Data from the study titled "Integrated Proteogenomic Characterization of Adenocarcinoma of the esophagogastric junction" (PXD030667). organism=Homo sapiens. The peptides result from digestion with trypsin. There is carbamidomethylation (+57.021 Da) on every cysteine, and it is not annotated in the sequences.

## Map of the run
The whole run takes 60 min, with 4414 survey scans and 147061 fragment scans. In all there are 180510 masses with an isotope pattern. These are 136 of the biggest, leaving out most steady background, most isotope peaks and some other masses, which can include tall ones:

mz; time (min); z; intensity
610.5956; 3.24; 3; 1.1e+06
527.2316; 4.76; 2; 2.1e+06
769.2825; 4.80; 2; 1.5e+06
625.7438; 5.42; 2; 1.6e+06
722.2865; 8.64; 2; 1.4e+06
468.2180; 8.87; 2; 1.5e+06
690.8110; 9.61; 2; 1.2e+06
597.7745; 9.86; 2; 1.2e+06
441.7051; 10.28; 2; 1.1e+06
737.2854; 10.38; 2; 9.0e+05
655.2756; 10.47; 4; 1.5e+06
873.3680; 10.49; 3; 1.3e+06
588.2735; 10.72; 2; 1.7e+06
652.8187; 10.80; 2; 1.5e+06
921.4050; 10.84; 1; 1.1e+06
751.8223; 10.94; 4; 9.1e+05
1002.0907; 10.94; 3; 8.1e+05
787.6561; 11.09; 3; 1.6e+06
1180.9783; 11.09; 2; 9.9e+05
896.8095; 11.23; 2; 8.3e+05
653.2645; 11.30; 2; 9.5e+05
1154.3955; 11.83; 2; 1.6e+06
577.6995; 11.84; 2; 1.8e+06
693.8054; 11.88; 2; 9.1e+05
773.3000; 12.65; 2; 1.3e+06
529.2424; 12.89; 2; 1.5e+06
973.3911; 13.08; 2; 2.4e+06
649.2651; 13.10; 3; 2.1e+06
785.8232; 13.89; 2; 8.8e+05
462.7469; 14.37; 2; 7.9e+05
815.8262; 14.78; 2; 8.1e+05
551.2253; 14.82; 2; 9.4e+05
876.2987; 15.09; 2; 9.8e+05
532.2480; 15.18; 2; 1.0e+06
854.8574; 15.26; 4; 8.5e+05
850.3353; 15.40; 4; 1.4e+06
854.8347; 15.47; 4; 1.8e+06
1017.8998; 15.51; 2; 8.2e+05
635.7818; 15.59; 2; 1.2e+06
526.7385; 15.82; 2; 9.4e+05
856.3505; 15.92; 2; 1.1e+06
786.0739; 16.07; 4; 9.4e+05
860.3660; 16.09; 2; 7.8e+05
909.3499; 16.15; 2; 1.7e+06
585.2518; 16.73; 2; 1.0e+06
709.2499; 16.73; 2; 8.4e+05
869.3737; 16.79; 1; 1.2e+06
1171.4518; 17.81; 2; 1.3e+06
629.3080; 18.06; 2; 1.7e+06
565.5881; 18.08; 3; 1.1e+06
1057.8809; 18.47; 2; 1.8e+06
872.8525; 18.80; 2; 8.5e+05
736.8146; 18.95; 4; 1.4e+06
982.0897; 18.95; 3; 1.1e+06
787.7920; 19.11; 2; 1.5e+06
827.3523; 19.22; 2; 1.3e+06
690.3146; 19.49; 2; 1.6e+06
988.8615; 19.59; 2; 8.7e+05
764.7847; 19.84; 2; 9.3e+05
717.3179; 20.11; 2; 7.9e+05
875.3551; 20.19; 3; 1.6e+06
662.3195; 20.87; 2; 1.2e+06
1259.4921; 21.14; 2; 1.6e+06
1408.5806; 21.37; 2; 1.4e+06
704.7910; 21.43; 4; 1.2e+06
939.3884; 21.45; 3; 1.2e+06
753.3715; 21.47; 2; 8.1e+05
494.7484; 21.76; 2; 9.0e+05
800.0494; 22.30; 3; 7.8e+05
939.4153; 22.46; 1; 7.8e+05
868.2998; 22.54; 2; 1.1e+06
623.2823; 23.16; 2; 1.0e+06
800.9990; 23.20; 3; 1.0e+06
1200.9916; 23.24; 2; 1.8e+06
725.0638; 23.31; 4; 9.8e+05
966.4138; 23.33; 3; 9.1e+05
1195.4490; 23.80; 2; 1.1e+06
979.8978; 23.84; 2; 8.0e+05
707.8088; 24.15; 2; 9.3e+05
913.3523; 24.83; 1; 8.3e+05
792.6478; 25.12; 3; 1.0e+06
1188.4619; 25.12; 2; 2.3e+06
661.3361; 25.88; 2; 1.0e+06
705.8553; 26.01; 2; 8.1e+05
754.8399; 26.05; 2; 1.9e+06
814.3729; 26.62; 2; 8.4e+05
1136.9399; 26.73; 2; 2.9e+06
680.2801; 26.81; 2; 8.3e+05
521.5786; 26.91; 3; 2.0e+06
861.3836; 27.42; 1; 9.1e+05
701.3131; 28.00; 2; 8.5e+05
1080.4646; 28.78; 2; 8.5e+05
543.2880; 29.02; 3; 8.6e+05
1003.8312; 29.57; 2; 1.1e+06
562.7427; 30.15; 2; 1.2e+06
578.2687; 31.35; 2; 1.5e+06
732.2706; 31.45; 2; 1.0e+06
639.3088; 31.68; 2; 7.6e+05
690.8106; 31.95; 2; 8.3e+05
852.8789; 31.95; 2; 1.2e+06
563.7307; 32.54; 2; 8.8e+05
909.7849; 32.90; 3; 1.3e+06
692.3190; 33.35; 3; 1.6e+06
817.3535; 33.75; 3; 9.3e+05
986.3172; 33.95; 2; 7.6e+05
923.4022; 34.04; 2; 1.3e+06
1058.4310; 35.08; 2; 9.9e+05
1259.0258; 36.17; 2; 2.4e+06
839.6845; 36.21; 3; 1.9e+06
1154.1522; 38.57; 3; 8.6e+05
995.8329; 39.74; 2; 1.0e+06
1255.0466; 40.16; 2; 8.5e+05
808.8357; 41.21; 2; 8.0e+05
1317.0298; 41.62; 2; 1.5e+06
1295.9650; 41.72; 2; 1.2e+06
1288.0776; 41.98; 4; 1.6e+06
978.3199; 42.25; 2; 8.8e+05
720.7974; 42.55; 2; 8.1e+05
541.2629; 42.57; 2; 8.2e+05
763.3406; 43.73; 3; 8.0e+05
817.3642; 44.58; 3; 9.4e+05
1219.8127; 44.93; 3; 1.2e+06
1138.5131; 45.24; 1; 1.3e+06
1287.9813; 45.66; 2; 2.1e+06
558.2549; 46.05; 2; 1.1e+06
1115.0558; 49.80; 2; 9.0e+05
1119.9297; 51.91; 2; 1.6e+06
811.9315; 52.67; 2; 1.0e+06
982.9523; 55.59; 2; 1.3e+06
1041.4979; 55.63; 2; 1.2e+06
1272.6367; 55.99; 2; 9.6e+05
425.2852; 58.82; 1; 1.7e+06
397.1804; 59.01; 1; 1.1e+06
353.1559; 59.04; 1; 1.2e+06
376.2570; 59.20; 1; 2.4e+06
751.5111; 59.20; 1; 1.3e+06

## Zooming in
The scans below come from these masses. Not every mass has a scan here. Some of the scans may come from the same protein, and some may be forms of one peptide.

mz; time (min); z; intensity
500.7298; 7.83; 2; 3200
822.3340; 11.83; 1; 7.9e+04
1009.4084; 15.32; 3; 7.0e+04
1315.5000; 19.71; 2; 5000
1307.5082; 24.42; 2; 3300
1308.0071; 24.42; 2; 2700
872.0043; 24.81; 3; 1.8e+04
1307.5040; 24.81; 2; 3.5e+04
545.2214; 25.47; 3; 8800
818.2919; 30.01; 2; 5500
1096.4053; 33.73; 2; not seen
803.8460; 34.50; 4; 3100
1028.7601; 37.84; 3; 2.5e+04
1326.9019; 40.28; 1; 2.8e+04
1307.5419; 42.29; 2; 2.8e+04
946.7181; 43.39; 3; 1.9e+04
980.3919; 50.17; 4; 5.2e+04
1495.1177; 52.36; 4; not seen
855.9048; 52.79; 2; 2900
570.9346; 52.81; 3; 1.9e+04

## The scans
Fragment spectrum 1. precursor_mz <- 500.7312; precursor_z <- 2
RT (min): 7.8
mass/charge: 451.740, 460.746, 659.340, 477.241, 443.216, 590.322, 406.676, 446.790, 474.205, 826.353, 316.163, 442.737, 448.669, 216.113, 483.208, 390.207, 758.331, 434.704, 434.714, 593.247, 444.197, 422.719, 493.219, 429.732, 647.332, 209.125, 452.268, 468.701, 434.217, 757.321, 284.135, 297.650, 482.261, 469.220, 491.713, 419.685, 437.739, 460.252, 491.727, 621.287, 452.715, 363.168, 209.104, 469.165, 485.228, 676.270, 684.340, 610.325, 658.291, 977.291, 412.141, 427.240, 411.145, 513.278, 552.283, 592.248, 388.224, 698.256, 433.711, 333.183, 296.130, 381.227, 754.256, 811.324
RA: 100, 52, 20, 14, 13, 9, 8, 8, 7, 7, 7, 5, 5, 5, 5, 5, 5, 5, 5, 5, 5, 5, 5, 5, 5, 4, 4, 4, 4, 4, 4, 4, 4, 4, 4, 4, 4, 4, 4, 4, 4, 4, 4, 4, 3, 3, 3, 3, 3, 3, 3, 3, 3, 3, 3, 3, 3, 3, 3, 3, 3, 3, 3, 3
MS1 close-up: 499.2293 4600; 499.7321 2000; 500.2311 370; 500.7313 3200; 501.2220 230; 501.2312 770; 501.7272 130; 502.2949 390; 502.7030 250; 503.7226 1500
Fragment ions: y3 333.183, y4 390.207, y5 477.241, y6 590.322, y7 757.321, b3 411.145, b8 826.353, y3-17 316.163, y7-98 659.340, b5-98 513.278, b5-18 593.247, precursor-98^2 451.740, precursor-18^2 491.727
Proposed sequence: SRS[Phospho]LSGTGR
Match probability: 98%

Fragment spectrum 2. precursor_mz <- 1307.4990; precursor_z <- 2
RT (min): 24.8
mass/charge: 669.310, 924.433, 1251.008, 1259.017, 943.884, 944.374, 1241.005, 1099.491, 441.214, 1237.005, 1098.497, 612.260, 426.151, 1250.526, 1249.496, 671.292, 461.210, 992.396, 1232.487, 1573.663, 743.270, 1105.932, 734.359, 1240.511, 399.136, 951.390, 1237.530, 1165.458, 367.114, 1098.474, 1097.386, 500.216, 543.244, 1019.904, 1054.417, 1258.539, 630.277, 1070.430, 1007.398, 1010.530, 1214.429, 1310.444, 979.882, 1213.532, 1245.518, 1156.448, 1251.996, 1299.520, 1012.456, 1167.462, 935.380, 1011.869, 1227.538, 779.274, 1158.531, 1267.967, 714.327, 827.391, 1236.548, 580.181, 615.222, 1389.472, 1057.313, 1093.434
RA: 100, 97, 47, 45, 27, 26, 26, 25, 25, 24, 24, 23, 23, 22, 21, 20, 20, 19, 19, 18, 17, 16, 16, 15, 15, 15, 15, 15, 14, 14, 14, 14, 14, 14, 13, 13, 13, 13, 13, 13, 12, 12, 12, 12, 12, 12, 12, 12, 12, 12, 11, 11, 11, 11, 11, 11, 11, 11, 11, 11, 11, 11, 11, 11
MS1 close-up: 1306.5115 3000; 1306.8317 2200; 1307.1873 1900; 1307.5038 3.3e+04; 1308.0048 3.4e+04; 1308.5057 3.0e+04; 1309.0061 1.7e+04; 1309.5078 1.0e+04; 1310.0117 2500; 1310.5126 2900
Fragment ions: y3 441.214, y5 669.310, y7 827.391, y8 924.433, y10 1098.497, y11 1213.532, y17^2 943.884, y17-17^2 935.380, y22-98^2 1165.458, b6-18 543.244, b7-98 630.277, b10-98 944.374, y10 13C 1099.491
Proposed sequence: VSTGDTS[Phospho]PCGTEEDSSPASPMHER
Match probability: 65%
Other contenders: VSTGDT[Phospho]SPCGTEEDSSPASPMHER (10%); something else (25%)
The doubt is over which residue is modified.

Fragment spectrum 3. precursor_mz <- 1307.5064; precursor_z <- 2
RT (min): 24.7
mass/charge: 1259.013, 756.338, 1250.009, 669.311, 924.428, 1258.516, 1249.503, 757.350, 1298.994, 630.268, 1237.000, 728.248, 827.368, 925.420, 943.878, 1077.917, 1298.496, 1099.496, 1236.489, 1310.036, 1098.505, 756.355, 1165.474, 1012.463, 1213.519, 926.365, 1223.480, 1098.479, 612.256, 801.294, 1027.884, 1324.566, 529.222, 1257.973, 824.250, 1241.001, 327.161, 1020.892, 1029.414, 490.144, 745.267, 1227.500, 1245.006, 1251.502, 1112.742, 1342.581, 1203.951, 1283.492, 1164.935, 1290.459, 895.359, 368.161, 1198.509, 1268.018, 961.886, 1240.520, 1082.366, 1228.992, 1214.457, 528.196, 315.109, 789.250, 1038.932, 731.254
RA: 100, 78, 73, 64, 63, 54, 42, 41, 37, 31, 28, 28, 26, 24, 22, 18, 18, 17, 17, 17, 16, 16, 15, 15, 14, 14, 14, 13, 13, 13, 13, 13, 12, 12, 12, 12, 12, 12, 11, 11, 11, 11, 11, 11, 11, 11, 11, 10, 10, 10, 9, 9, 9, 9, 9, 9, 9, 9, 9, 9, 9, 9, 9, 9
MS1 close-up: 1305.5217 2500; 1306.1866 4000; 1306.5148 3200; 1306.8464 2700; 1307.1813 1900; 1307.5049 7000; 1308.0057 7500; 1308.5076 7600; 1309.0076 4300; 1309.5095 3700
Fragment ions: y5 669.311, y6 756.338, y7 827.368, y8 924.428, y10 1098.505, y11 1213.519, y12 1342.581, y16^2 895.359, y17^2 943.878, y19^2 1077.917, y22^2 1214.457, y23^2 1257.973, b7 728.248, y12-18 1324.566, y22-98^2 1165.474, b4-18 327.161, b7-98 630.268, precursor-98^2 1258.516, precursor-18^2 1298.496, precursor-17^2 1298.994, internal PCG 315.109, precursor-98^2 13C 1259.013
Proposed sequence: VSTGDTS[Phospho]PCGTEEDSSPASPMHER
Match probability: 80%
Other contenders: VSTGDT[Phospho]SPCGTEEDSSPASPMHER (15%)
The doubt is over which residue is modified.

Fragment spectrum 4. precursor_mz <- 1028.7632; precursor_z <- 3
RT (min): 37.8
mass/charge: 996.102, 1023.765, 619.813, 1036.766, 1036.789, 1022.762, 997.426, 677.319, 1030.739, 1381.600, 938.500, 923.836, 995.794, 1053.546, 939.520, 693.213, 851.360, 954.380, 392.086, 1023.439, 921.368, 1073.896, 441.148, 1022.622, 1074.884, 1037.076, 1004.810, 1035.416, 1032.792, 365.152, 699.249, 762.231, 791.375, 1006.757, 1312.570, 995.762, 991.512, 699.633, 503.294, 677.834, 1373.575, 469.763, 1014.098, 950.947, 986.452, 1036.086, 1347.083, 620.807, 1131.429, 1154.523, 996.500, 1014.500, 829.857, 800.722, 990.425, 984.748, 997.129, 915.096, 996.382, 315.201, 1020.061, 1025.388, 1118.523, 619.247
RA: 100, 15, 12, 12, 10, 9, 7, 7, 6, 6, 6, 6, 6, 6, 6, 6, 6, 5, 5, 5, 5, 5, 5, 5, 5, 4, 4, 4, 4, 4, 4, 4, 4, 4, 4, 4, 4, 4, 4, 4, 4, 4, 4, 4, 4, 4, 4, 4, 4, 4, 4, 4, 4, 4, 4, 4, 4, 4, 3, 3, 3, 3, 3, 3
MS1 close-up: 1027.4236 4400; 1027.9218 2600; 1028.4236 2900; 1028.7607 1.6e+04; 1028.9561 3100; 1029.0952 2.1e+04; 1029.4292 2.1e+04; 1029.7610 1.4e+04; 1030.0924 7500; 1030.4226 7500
Fragment ions: y4 503.294, y8 938.500, y8^2 469.763, y9 1053.546, y12^2 619.813, y13^2 677.319, y17^2 950.947, y24^2 1347.083, b15^2 923.836, b19^2 1073.896, y25-98^2 1381.600, b4-98 365.152, precursor-98^3 996.102, precursor-18^3 1022.762
Proposed sequence: SHS[Phospho]ANDSEEFFREDDGGADLHNATNLR
Match probability: 50%
Other contenders: S[Phospho]HSANDSEEFFREDDGGADLHNATNLR (25%); SHSANDS[Phospho]EEFFREDDGGADLHNATNLR (10%)
The doubt is over which residue is modified.

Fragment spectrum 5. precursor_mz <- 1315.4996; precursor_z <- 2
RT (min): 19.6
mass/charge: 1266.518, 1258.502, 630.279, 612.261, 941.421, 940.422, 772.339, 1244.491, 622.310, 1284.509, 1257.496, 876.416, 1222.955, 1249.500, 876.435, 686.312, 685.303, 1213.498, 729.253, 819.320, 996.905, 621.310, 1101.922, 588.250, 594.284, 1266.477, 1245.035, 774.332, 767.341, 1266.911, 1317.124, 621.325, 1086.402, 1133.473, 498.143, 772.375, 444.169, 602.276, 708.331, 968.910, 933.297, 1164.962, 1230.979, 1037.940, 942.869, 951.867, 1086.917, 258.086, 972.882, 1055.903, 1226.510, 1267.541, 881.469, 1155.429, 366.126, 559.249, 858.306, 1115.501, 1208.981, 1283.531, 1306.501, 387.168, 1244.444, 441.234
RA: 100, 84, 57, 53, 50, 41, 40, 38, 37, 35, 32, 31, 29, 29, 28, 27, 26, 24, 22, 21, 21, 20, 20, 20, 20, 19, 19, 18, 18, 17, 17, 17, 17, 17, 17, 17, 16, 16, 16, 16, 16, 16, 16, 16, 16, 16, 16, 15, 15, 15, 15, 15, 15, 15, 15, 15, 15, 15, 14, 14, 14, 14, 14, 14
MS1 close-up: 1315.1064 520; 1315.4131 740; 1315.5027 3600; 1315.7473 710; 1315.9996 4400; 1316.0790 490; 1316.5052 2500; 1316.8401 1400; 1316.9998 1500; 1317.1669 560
Fragment ions: y4 588.250, y5 685.303, y6 772.339, y8 940.422, y5-64 621.310, y8-64 876.435, y17-98^2 942.869, b7-18 630.279, precursor-98^2 1266.518, precursor-18^2 1306.501
Proposed sequence: VSTGDTSPCGTEEDSS[Phospho]PASPM[Oxidation]HER
Match probability: 45%
Other contenders: VSTGDTSPCGTEEDS[Phospho]SPASPM[Oxidation]HER (10%); something else (45%)
The doubt is over which residue is modified.

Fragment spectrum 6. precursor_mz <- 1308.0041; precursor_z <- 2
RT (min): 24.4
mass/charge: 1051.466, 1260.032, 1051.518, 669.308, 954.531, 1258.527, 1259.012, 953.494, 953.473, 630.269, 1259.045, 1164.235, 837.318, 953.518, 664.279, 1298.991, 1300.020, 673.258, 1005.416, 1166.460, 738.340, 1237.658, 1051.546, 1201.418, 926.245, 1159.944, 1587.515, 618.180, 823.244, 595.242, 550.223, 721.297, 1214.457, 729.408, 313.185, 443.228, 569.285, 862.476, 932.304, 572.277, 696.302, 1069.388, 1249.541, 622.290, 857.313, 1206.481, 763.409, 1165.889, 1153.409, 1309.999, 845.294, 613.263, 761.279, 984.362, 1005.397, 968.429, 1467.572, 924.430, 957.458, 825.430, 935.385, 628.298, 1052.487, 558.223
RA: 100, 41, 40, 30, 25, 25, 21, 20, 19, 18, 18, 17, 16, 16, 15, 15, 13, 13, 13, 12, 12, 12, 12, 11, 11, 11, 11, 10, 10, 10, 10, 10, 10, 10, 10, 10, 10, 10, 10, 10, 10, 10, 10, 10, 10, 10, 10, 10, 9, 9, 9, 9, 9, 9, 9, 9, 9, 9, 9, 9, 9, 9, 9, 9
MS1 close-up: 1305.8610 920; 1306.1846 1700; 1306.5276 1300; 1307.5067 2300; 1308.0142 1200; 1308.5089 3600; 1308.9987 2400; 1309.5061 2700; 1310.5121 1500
Fragment ions: y5 669.308, y8 924.430, y22^2 1214.457, y6-18 738.340, y19-17^2 1069.388, b7-18 630.269, precursor-98^2 1258.527, precursor-17^2 1298.991
Proposed sequence: VSTGDTSPCGTEEDSS[Phospho]PASPMHER selected as M+1
Match probability: 25%
Other contenders: VSTGDTSPCGTEEDS[Phospho]SPASPMHER selected as M+1 (15%); VSTGDTSPCGTEEDSSPAS[Phospho]PMHER selected as M+1 (10%); VSTGDTS[Phospho]PCGTEEDSSPASPMHER selected as M+1 (5%); something else (45%)
The doubt is over which residue is modified.

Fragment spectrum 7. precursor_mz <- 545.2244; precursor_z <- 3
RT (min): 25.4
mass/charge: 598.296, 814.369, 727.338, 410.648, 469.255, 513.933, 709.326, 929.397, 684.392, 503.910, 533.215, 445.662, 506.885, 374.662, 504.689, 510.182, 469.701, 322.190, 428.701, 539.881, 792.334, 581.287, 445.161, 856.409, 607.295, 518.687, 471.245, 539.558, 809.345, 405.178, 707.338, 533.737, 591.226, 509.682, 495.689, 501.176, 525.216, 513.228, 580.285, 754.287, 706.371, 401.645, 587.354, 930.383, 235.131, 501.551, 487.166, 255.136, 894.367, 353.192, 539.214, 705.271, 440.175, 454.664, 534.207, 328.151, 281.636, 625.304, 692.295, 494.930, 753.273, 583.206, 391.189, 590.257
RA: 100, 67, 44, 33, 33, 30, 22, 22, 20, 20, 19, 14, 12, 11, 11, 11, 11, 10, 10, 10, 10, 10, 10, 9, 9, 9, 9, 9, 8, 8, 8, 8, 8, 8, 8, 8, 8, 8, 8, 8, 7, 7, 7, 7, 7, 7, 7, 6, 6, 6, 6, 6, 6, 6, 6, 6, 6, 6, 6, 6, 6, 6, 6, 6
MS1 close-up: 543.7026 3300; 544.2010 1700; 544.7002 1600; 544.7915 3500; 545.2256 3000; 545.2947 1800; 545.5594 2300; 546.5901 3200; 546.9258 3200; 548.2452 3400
Fragment ions: y2 322.190, y3 469.255, y3^2 235.131, y4 598.296, y5 727.338, y6 814.369, y7 929.397, b3 353.192, b5 591.226, b6 705.271, b7^2 410.648, b9^2 518.687, b10^2 583.206, y4-18 580.285, y5-18 709.326, b6-98 607.295, b7-18^2 401.645, b8-98 809.345, b8-98^2 405.178, b8-18^2 445.161, b9-98^2 469.701, b9-18^2 509.682, b9-17^2 510.182, precursor-18^3 539.214
Proposed sequence: KSHS[Phospho]ANDSEEFFR
Match probability: 80%
Other contenders: KS[Phospho]HSANDSEEFFR (15%)
The doubt is over which residue is modified.

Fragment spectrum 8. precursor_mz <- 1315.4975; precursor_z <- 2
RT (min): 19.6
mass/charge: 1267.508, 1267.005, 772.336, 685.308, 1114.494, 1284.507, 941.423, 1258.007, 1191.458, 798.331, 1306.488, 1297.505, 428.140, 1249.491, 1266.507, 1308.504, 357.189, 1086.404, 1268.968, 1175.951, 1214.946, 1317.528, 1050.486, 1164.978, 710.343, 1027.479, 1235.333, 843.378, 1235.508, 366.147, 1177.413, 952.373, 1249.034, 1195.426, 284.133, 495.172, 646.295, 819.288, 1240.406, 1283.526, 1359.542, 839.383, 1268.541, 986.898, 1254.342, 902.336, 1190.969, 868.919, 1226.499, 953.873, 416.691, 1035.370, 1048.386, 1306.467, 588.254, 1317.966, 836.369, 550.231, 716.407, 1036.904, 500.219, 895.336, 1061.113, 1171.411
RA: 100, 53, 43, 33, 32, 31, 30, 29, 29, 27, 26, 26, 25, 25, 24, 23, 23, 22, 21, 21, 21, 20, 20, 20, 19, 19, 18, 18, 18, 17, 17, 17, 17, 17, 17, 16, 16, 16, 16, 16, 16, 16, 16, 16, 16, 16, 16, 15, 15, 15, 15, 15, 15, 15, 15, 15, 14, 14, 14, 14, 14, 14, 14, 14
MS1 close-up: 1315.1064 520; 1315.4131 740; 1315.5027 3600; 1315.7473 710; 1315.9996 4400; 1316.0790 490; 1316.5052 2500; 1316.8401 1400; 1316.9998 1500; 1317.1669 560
Fragment ions: y4 588.254, y5 685.308, y6 772.336, y7 843.378, y9 1027.479, y10 1114.494, y18^2 1035.370, y19-98^2 1036.904, precursor-98^2 1266.507, precursor-18^2 1306.488, precursor-98^2 13C 1267.005, precursor-98^2 13C2 1267.508
Proposed sequence: VSTGDTSPCGT[Phospho]EEDSSPASPM[Oxidation]HER
Match probability: 30%
Other contenders: VSTGDTS[Phospho]PCGTEEDSSPASPM[Oxidation]HER (25%); VS[Phospho]TGDTSPCGTEEDSSPASPM[Oxidation]HER (15%); VSTGDT[Phospho]SPCGTEEDSSPASPM[Oxidation]HER (10%); something else (20%)
The doubt is over which residue is modified.

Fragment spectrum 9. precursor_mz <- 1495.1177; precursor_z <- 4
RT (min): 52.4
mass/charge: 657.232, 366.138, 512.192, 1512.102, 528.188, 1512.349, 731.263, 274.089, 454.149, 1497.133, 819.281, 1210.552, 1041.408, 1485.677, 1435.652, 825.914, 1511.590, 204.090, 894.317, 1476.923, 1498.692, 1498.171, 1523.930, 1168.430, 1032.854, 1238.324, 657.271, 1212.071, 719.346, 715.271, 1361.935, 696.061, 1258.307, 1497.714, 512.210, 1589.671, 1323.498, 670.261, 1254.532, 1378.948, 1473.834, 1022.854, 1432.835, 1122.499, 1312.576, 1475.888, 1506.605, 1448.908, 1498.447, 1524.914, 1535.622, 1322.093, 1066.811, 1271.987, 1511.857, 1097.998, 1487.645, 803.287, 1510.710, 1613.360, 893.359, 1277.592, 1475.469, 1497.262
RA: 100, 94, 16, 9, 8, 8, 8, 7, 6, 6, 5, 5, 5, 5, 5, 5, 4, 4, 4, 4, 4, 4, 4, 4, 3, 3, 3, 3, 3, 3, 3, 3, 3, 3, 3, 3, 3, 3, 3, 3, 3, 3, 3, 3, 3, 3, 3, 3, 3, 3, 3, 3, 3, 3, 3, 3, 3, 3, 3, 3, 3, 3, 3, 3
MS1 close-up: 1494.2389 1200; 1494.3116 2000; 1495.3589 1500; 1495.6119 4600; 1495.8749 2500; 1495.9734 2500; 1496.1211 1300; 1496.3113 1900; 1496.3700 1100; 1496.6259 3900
Fragment ions: none made
Proposed sequence: unidentified

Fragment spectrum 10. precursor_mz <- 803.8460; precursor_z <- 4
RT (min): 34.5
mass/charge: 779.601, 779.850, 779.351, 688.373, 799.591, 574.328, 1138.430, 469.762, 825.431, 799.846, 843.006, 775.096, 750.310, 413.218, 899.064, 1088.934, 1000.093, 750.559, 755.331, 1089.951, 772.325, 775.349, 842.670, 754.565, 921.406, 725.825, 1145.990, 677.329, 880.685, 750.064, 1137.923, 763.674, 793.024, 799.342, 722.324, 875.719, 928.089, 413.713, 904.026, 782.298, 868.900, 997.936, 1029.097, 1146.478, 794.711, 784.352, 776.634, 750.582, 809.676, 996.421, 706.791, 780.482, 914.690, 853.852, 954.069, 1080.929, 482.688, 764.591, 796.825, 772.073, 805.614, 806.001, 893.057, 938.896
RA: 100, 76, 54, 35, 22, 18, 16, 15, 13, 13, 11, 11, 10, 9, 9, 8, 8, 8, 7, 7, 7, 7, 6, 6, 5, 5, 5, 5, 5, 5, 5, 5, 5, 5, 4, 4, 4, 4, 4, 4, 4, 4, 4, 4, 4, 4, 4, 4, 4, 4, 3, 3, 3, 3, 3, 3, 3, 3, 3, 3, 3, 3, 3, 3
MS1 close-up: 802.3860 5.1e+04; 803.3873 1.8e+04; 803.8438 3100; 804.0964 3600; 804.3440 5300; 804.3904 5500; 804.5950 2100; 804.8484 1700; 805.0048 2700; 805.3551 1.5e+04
Fragment ions: y5 574.328, y6 688.373, y7 825.431, y7^2 413.218, y8^2 469.762, y13^2 677.329, b20^2 1137.923, b24^3 904.026, y14-18^2 725.825, y16-17^2 868.900, b7-98 722.324, b16-98^2 938.896, b20-98^2 1088.934, precursor-98^4 779.351, precursor-18^4 799.342, precursor-17^4 799.591, precursor-98^4 13C 779.601, precursor-98^4 13C2 779.850, precursor-17^4 13C 799.846
Proposed sequence: KS[Phospho]HSANDSEEFFREDDGGADLHNATNLR
Match probability: 40%
Other contenders: KSHS[Phospho]ANDSEEFFREDDGGADLHNATNLR (40%); KSHSANDS[Phospho]EEFFREDDGGADLHNATNLR (10%)
The doubt is over which residue is modified.

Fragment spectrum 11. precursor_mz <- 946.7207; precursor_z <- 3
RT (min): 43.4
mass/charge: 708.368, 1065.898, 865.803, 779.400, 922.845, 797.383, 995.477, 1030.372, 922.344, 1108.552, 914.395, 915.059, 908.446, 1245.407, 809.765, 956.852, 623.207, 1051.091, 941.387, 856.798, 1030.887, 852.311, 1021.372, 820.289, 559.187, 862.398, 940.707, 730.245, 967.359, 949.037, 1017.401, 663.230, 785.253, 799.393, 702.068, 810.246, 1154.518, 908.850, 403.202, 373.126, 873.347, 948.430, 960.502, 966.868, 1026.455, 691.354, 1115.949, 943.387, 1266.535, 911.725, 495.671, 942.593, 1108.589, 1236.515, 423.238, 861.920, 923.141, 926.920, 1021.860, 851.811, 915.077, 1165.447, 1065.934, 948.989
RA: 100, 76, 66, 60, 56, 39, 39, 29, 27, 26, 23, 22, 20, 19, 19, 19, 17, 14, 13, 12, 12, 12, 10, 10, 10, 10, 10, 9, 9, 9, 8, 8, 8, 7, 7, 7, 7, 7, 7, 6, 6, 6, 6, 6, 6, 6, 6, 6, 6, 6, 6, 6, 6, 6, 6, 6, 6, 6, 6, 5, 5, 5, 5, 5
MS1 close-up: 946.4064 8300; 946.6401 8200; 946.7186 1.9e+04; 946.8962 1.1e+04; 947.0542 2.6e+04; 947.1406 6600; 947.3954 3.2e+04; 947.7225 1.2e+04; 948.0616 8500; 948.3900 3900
Fragment ions: y4 423.238, y7 708.368, y8 779.400, y9 908.446, y10 995.477, y11 1108.552, y15^2 797.383, y19^2 1026.455, b10 1245.407, b10^2 623.207, b14^2 865.803, b15^2 922.344, b17^2 1030.372, b18^2 1065.898, b14-18^2 856.798, b15-98^2 873.347, b16-18^2 956.852, b17-18^2 1021.372, b20-98^2 1115.949, precursor-18^3 940.707, b15^2 13C 922.845
Proposed sequence: HETS[Phospho]DHEAEEPDCIISEAPTSPLGH
Match probability: 70%
Other contenders: HET[Phospho]SDHEAEEPDCIISEAPTSPLGH (20%)
The doubt is over which residue is modified.

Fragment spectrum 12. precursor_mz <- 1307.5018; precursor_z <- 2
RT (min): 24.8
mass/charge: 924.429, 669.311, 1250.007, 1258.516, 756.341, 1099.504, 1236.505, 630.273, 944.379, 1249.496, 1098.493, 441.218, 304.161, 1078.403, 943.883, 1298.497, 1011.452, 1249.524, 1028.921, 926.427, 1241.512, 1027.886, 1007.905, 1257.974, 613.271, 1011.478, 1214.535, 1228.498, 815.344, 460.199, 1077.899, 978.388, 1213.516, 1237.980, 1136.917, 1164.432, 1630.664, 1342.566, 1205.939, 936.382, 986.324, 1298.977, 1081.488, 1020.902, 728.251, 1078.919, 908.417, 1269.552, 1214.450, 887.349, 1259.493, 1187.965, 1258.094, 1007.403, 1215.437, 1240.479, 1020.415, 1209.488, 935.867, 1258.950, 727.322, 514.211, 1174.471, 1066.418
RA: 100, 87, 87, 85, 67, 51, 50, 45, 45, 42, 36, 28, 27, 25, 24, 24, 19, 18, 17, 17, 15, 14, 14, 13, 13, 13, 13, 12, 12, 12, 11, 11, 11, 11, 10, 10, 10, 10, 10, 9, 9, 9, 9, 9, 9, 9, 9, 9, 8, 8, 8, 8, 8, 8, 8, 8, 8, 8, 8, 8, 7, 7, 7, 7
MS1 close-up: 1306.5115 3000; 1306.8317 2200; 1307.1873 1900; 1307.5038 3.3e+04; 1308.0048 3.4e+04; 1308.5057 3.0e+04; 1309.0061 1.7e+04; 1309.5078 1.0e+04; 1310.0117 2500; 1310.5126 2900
Fragment ions: y2 304.161, y3 441.218, y5 669.311, y6 756.341, y8 924.429, y9 1011.478, y10 1098.493, y11 1213.516, y12 1342.566, y15^2 815.344, y17^2 943.883, y19^2 1077.899, y22^2 1214.450, y23^2 1257.974, b5 460.199, b7 728.251, y10-17 1081.488, y18-98^2 978.388, y19-98^2 1028.921, y22-17^2 1205.939, b7-98 630.273, b8-98 727.322, b9-98 887.349, b10-98 944.379, b12-98 1174.471, precursor-98^2 1258.516, precursor-18^2 1298.497, precursor-17^2 1298.977, y19^2 13C 1078.403
Proposed sequence: VSTGDTS[Phospho]PCGTEEDSSPASPMHER
Match probability: 95%

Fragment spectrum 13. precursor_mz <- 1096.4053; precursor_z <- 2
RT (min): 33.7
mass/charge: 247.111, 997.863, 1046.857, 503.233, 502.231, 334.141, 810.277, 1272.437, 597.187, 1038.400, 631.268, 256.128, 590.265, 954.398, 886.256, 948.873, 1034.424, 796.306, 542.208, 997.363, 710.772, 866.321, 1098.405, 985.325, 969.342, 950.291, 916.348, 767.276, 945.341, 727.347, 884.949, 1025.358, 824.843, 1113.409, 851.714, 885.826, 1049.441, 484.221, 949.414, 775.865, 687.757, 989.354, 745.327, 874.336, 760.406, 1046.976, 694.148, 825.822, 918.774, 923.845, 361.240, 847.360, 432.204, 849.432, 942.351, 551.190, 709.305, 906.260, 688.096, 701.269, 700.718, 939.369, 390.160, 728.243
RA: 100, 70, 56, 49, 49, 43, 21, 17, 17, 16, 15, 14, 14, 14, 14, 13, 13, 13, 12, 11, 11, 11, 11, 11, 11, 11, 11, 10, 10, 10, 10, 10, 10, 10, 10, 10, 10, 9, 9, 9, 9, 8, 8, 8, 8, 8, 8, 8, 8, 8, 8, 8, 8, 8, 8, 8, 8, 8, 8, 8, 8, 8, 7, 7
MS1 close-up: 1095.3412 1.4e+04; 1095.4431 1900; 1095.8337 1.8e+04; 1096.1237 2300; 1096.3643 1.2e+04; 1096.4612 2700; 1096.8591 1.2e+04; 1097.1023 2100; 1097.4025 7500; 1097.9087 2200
Against scan 12, this peptide measures about 422.19 Da lighter. Shared peaks include scan 12's b7. Moved by the same mass: scan 12's y5 to 247.111 (y2 here), y6 to 334.141 (y3 here), y8 to 502.231 (y5 here).
Fragment ions: y2 247.111, y3 334.141, y5 502.231, b7 728.243, b9 985.325, b12 1272.437, y5-18 484.221, internal SPA 256.128
Proposed sequence: VSTGDTS[Phospho]PCGTEEDSSPASPM
Match probability: 75%
Other contenders: VSTGDT[Phospho]SPCGTEEDSSPASPM (5%); something else (20%)
The doubt is over which residue is modified.

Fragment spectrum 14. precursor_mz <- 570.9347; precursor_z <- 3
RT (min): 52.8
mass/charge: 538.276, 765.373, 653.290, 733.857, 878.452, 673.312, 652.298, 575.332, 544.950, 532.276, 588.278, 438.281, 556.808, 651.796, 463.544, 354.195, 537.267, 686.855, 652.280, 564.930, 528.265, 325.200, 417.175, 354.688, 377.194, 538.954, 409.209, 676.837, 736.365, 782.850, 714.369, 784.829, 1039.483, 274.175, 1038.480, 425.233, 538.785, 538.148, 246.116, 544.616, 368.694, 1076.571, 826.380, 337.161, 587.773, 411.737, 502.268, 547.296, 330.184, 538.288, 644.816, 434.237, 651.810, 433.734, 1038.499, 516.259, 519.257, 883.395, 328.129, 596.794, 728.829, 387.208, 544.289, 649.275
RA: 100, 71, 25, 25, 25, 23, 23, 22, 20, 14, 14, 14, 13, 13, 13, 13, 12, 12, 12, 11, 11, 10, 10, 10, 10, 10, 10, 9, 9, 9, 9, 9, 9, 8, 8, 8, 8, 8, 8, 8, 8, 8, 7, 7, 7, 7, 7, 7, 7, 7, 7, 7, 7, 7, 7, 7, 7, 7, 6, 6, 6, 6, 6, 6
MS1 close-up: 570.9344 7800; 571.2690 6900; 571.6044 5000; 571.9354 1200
Fragment ions: y3 409.209, y4 537.267, y5 652.298, y6 765.373, y7 878.452, y8 1038.499, y9^2 588.278, y10^2 644.816, b5 673.312, b5^2 337.161, b6^2 417.175, b9^2 587.773, b10^2 651.810, b12^2 782.850, y4-18 519.257, b3-98 325.200, b4-98 438.281, b5-98 575.332, b9-98 1076.571, b9-98^2 538.785, b12-98^2 733.857, precursor-98^3 538.276, precursor-18^3 564.930
Proposed sequence: RVS[Phospho]LHCLLDQFDK
Match probability: 99%

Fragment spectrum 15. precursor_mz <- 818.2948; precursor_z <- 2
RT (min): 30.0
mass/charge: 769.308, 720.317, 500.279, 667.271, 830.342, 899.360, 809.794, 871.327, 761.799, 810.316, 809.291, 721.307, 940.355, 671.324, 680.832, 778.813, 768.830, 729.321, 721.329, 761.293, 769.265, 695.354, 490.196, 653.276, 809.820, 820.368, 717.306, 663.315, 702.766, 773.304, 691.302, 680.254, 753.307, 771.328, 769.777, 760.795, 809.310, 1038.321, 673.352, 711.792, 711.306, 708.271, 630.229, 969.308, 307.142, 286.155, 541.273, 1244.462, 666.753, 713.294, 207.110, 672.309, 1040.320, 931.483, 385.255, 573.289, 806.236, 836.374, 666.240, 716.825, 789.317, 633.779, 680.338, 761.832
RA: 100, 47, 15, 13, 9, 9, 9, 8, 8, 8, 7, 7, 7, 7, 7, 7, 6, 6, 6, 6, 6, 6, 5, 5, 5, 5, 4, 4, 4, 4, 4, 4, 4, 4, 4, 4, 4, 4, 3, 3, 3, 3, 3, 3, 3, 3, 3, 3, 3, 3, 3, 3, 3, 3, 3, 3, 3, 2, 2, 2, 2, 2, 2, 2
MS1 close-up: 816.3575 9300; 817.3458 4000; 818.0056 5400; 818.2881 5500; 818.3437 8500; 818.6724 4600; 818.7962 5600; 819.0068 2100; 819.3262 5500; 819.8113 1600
Fragment ions: none made
Proposed sequence: no peptide assigned

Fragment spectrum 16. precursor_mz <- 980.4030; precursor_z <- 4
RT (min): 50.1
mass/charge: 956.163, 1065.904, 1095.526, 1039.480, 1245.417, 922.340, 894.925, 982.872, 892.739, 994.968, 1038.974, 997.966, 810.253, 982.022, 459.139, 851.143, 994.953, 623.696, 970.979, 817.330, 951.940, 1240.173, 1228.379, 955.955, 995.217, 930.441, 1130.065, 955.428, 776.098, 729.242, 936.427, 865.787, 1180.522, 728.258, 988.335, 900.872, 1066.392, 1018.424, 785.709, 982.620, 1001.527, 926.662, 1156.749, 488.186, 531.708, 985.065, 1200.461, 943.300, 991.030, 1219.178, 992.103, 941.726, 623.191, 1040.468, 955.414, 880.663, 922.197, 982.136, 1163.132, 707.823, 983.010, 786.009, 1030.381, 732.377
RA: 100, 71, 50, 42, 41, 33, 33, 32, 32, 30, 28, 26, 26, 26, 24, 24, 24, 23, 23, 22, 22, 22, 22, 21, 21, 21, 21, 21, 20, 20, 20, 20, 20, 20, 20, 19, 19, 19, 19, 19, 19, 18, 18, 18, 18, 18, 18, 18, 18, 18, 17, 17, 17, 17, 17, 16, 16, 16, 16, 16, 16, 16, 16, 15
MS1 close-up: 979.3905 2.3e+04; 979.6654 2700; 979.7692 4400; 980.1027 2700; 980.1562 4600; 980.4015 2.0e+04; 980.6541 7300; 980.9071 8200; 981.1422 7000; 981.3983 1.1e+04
Fragment ions: y16^2 894.925, y17^2 930.441, y18^2 994.968, b10 1245.417, b12^2 729.242, b14^2 865.787, b15^2 922.340, b17^2 1030.381, b18^2 1065.904
Proposed sequence: HETS[Phospho]DHEAEEPDCIISEAPTSPLGHLTSEYDTDR
Match probability: 40%
Other contenders: HET[Phospho]SDHEAEEPDCIISEAPTSPLGHLTSEYDTDR (20%); something else (40%)
The doubt is over which residue is modified.

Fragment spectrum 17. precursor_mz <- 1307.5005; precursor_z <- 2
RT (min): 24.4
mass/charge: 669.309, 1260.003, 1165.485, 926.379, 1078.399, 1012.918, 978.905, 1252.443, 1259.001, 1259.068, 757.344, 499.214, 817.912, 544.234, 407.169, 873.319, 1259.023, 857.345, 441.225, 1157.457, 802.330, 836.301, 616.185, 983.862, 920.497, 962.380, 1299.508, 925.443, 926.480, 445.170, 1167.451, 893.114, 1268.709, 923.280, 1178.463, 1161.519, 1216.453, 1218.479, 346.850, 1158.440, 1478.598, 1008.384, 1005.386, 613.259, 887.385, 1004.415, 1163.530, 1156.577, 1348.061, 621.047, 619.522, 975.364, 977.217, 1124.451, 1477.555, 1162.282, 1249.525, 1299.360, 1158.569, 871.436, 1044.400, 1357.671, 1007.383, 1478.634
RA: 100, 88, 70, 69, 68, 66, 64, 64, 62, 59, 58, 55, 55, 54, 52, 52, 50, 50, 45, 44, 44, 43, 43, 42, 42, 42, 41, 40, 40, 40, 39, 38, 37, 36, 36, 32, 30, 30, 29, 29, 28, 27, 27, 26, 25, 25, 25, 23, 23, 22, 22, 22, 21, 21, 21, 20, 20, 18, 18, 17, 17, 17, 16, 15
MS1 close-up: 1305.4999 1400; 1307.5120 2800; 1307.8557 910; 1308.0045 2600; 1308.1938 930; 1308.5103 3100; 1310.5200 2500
Fragment ions: y3 441.225, y5 669.309, y6 836.301, y8 1004.415, y10 1178.463, y17^2 983.862, b10 962.380, y17-17^2 975.364, y22-98^2 1165.485
Proposed sequence: VSTGDTSPCGTEEDSSPAS[Phospho]PMHER
Match probability: 70%
Other contenders: VSTGDTSPCGTEEDSS[Phospho]PASPMHER (15%); VSTGDTSPCGTEEDS[Phospho]SPASPMHER (5%)
The doubt is over which residue is modified.

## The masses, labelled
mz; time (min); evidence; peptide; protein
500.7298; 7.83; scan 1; SRS[Phospho]LSGTGR; KIAA0930
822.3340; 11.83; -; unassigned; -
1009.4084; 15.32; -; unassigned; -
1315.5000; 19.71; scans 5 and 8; VSTGDTSPCGTEEDSS[Phospho]PASPM[Oxidation]HER (only a guess); KIAA0930, if the peptide is right
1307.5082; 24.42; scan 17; VSTGDTSPCGTEEDSSPAS[Phospho]PMHER (site uncertain); KIAA0930
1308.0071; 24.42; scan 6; VSTGDTSPCGTEEDSS[Phospho]PASPMHER selected as M+1 (only a guess); KIAA0930, if the peptide is right
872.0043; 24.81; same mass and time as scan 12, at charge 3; VSTGDTS[Phospho]PCGTEEDSSPASPMHER; KIAA0930
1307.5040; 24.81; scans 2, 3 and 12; VSTGDTS[Phospho]PCGTEEDSSPASPMHER; KIAA0930
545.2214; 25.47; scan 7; KSHS[Phospho]ANDSEEFFR (site uncertain); KIAA0930
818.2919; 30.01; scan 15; unassigned; -
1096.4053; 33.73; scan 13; VSTGDTS[Phospho]PCGTEEDSSPASPM (uncertain); KIAA0930, if the peptide is right
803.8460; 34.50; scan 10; KS[Phospho]HSANDSEEFFREDDGGADLHNATNLR (site uncertain); KIAA0930
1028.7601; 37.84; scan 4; SHS[Phospho]ANDSEEFFREDDGGADLHNATNLR (site uncertain); KIAA0930
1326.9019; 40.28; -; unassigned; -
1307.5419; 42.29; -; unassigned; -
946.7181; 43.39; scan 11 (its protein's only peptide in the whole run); HETS[Phospho]DHEAEEPDCIISEAPTSPLGH (site uncertain); DNMBP (rests on one peptide)
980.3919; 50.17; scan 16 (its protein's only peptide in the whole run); HETS[Phospho]DHEAEEPDCIISEAPTSPLGHLTSEYDTDR (only a guess); DNMBP, if the peptide is right (rests on one peptide)
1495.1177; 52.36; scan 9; unassigned; -
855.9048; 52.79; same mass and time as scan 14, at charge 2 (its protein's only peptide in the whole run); RVS[Phospho]LHCLLDQFDK; DENND6A (rests on one peptide)
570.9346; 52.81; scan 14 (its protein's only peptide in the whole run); RVS[Phospho]LHCLLDQFDK; DENND6A (rests on one peptide)

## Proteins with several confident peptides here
- Scans 1, 3, 4, 7, 10, 12 and 17: 5 peptides of Uncharacterized protein KIAA0930 (KIAA0930, Q6ICG6). These scans cover residues 261-284 and 321-357 of its 404 residues. Scans 2, 5, 6, 8 and 13 may belong here too.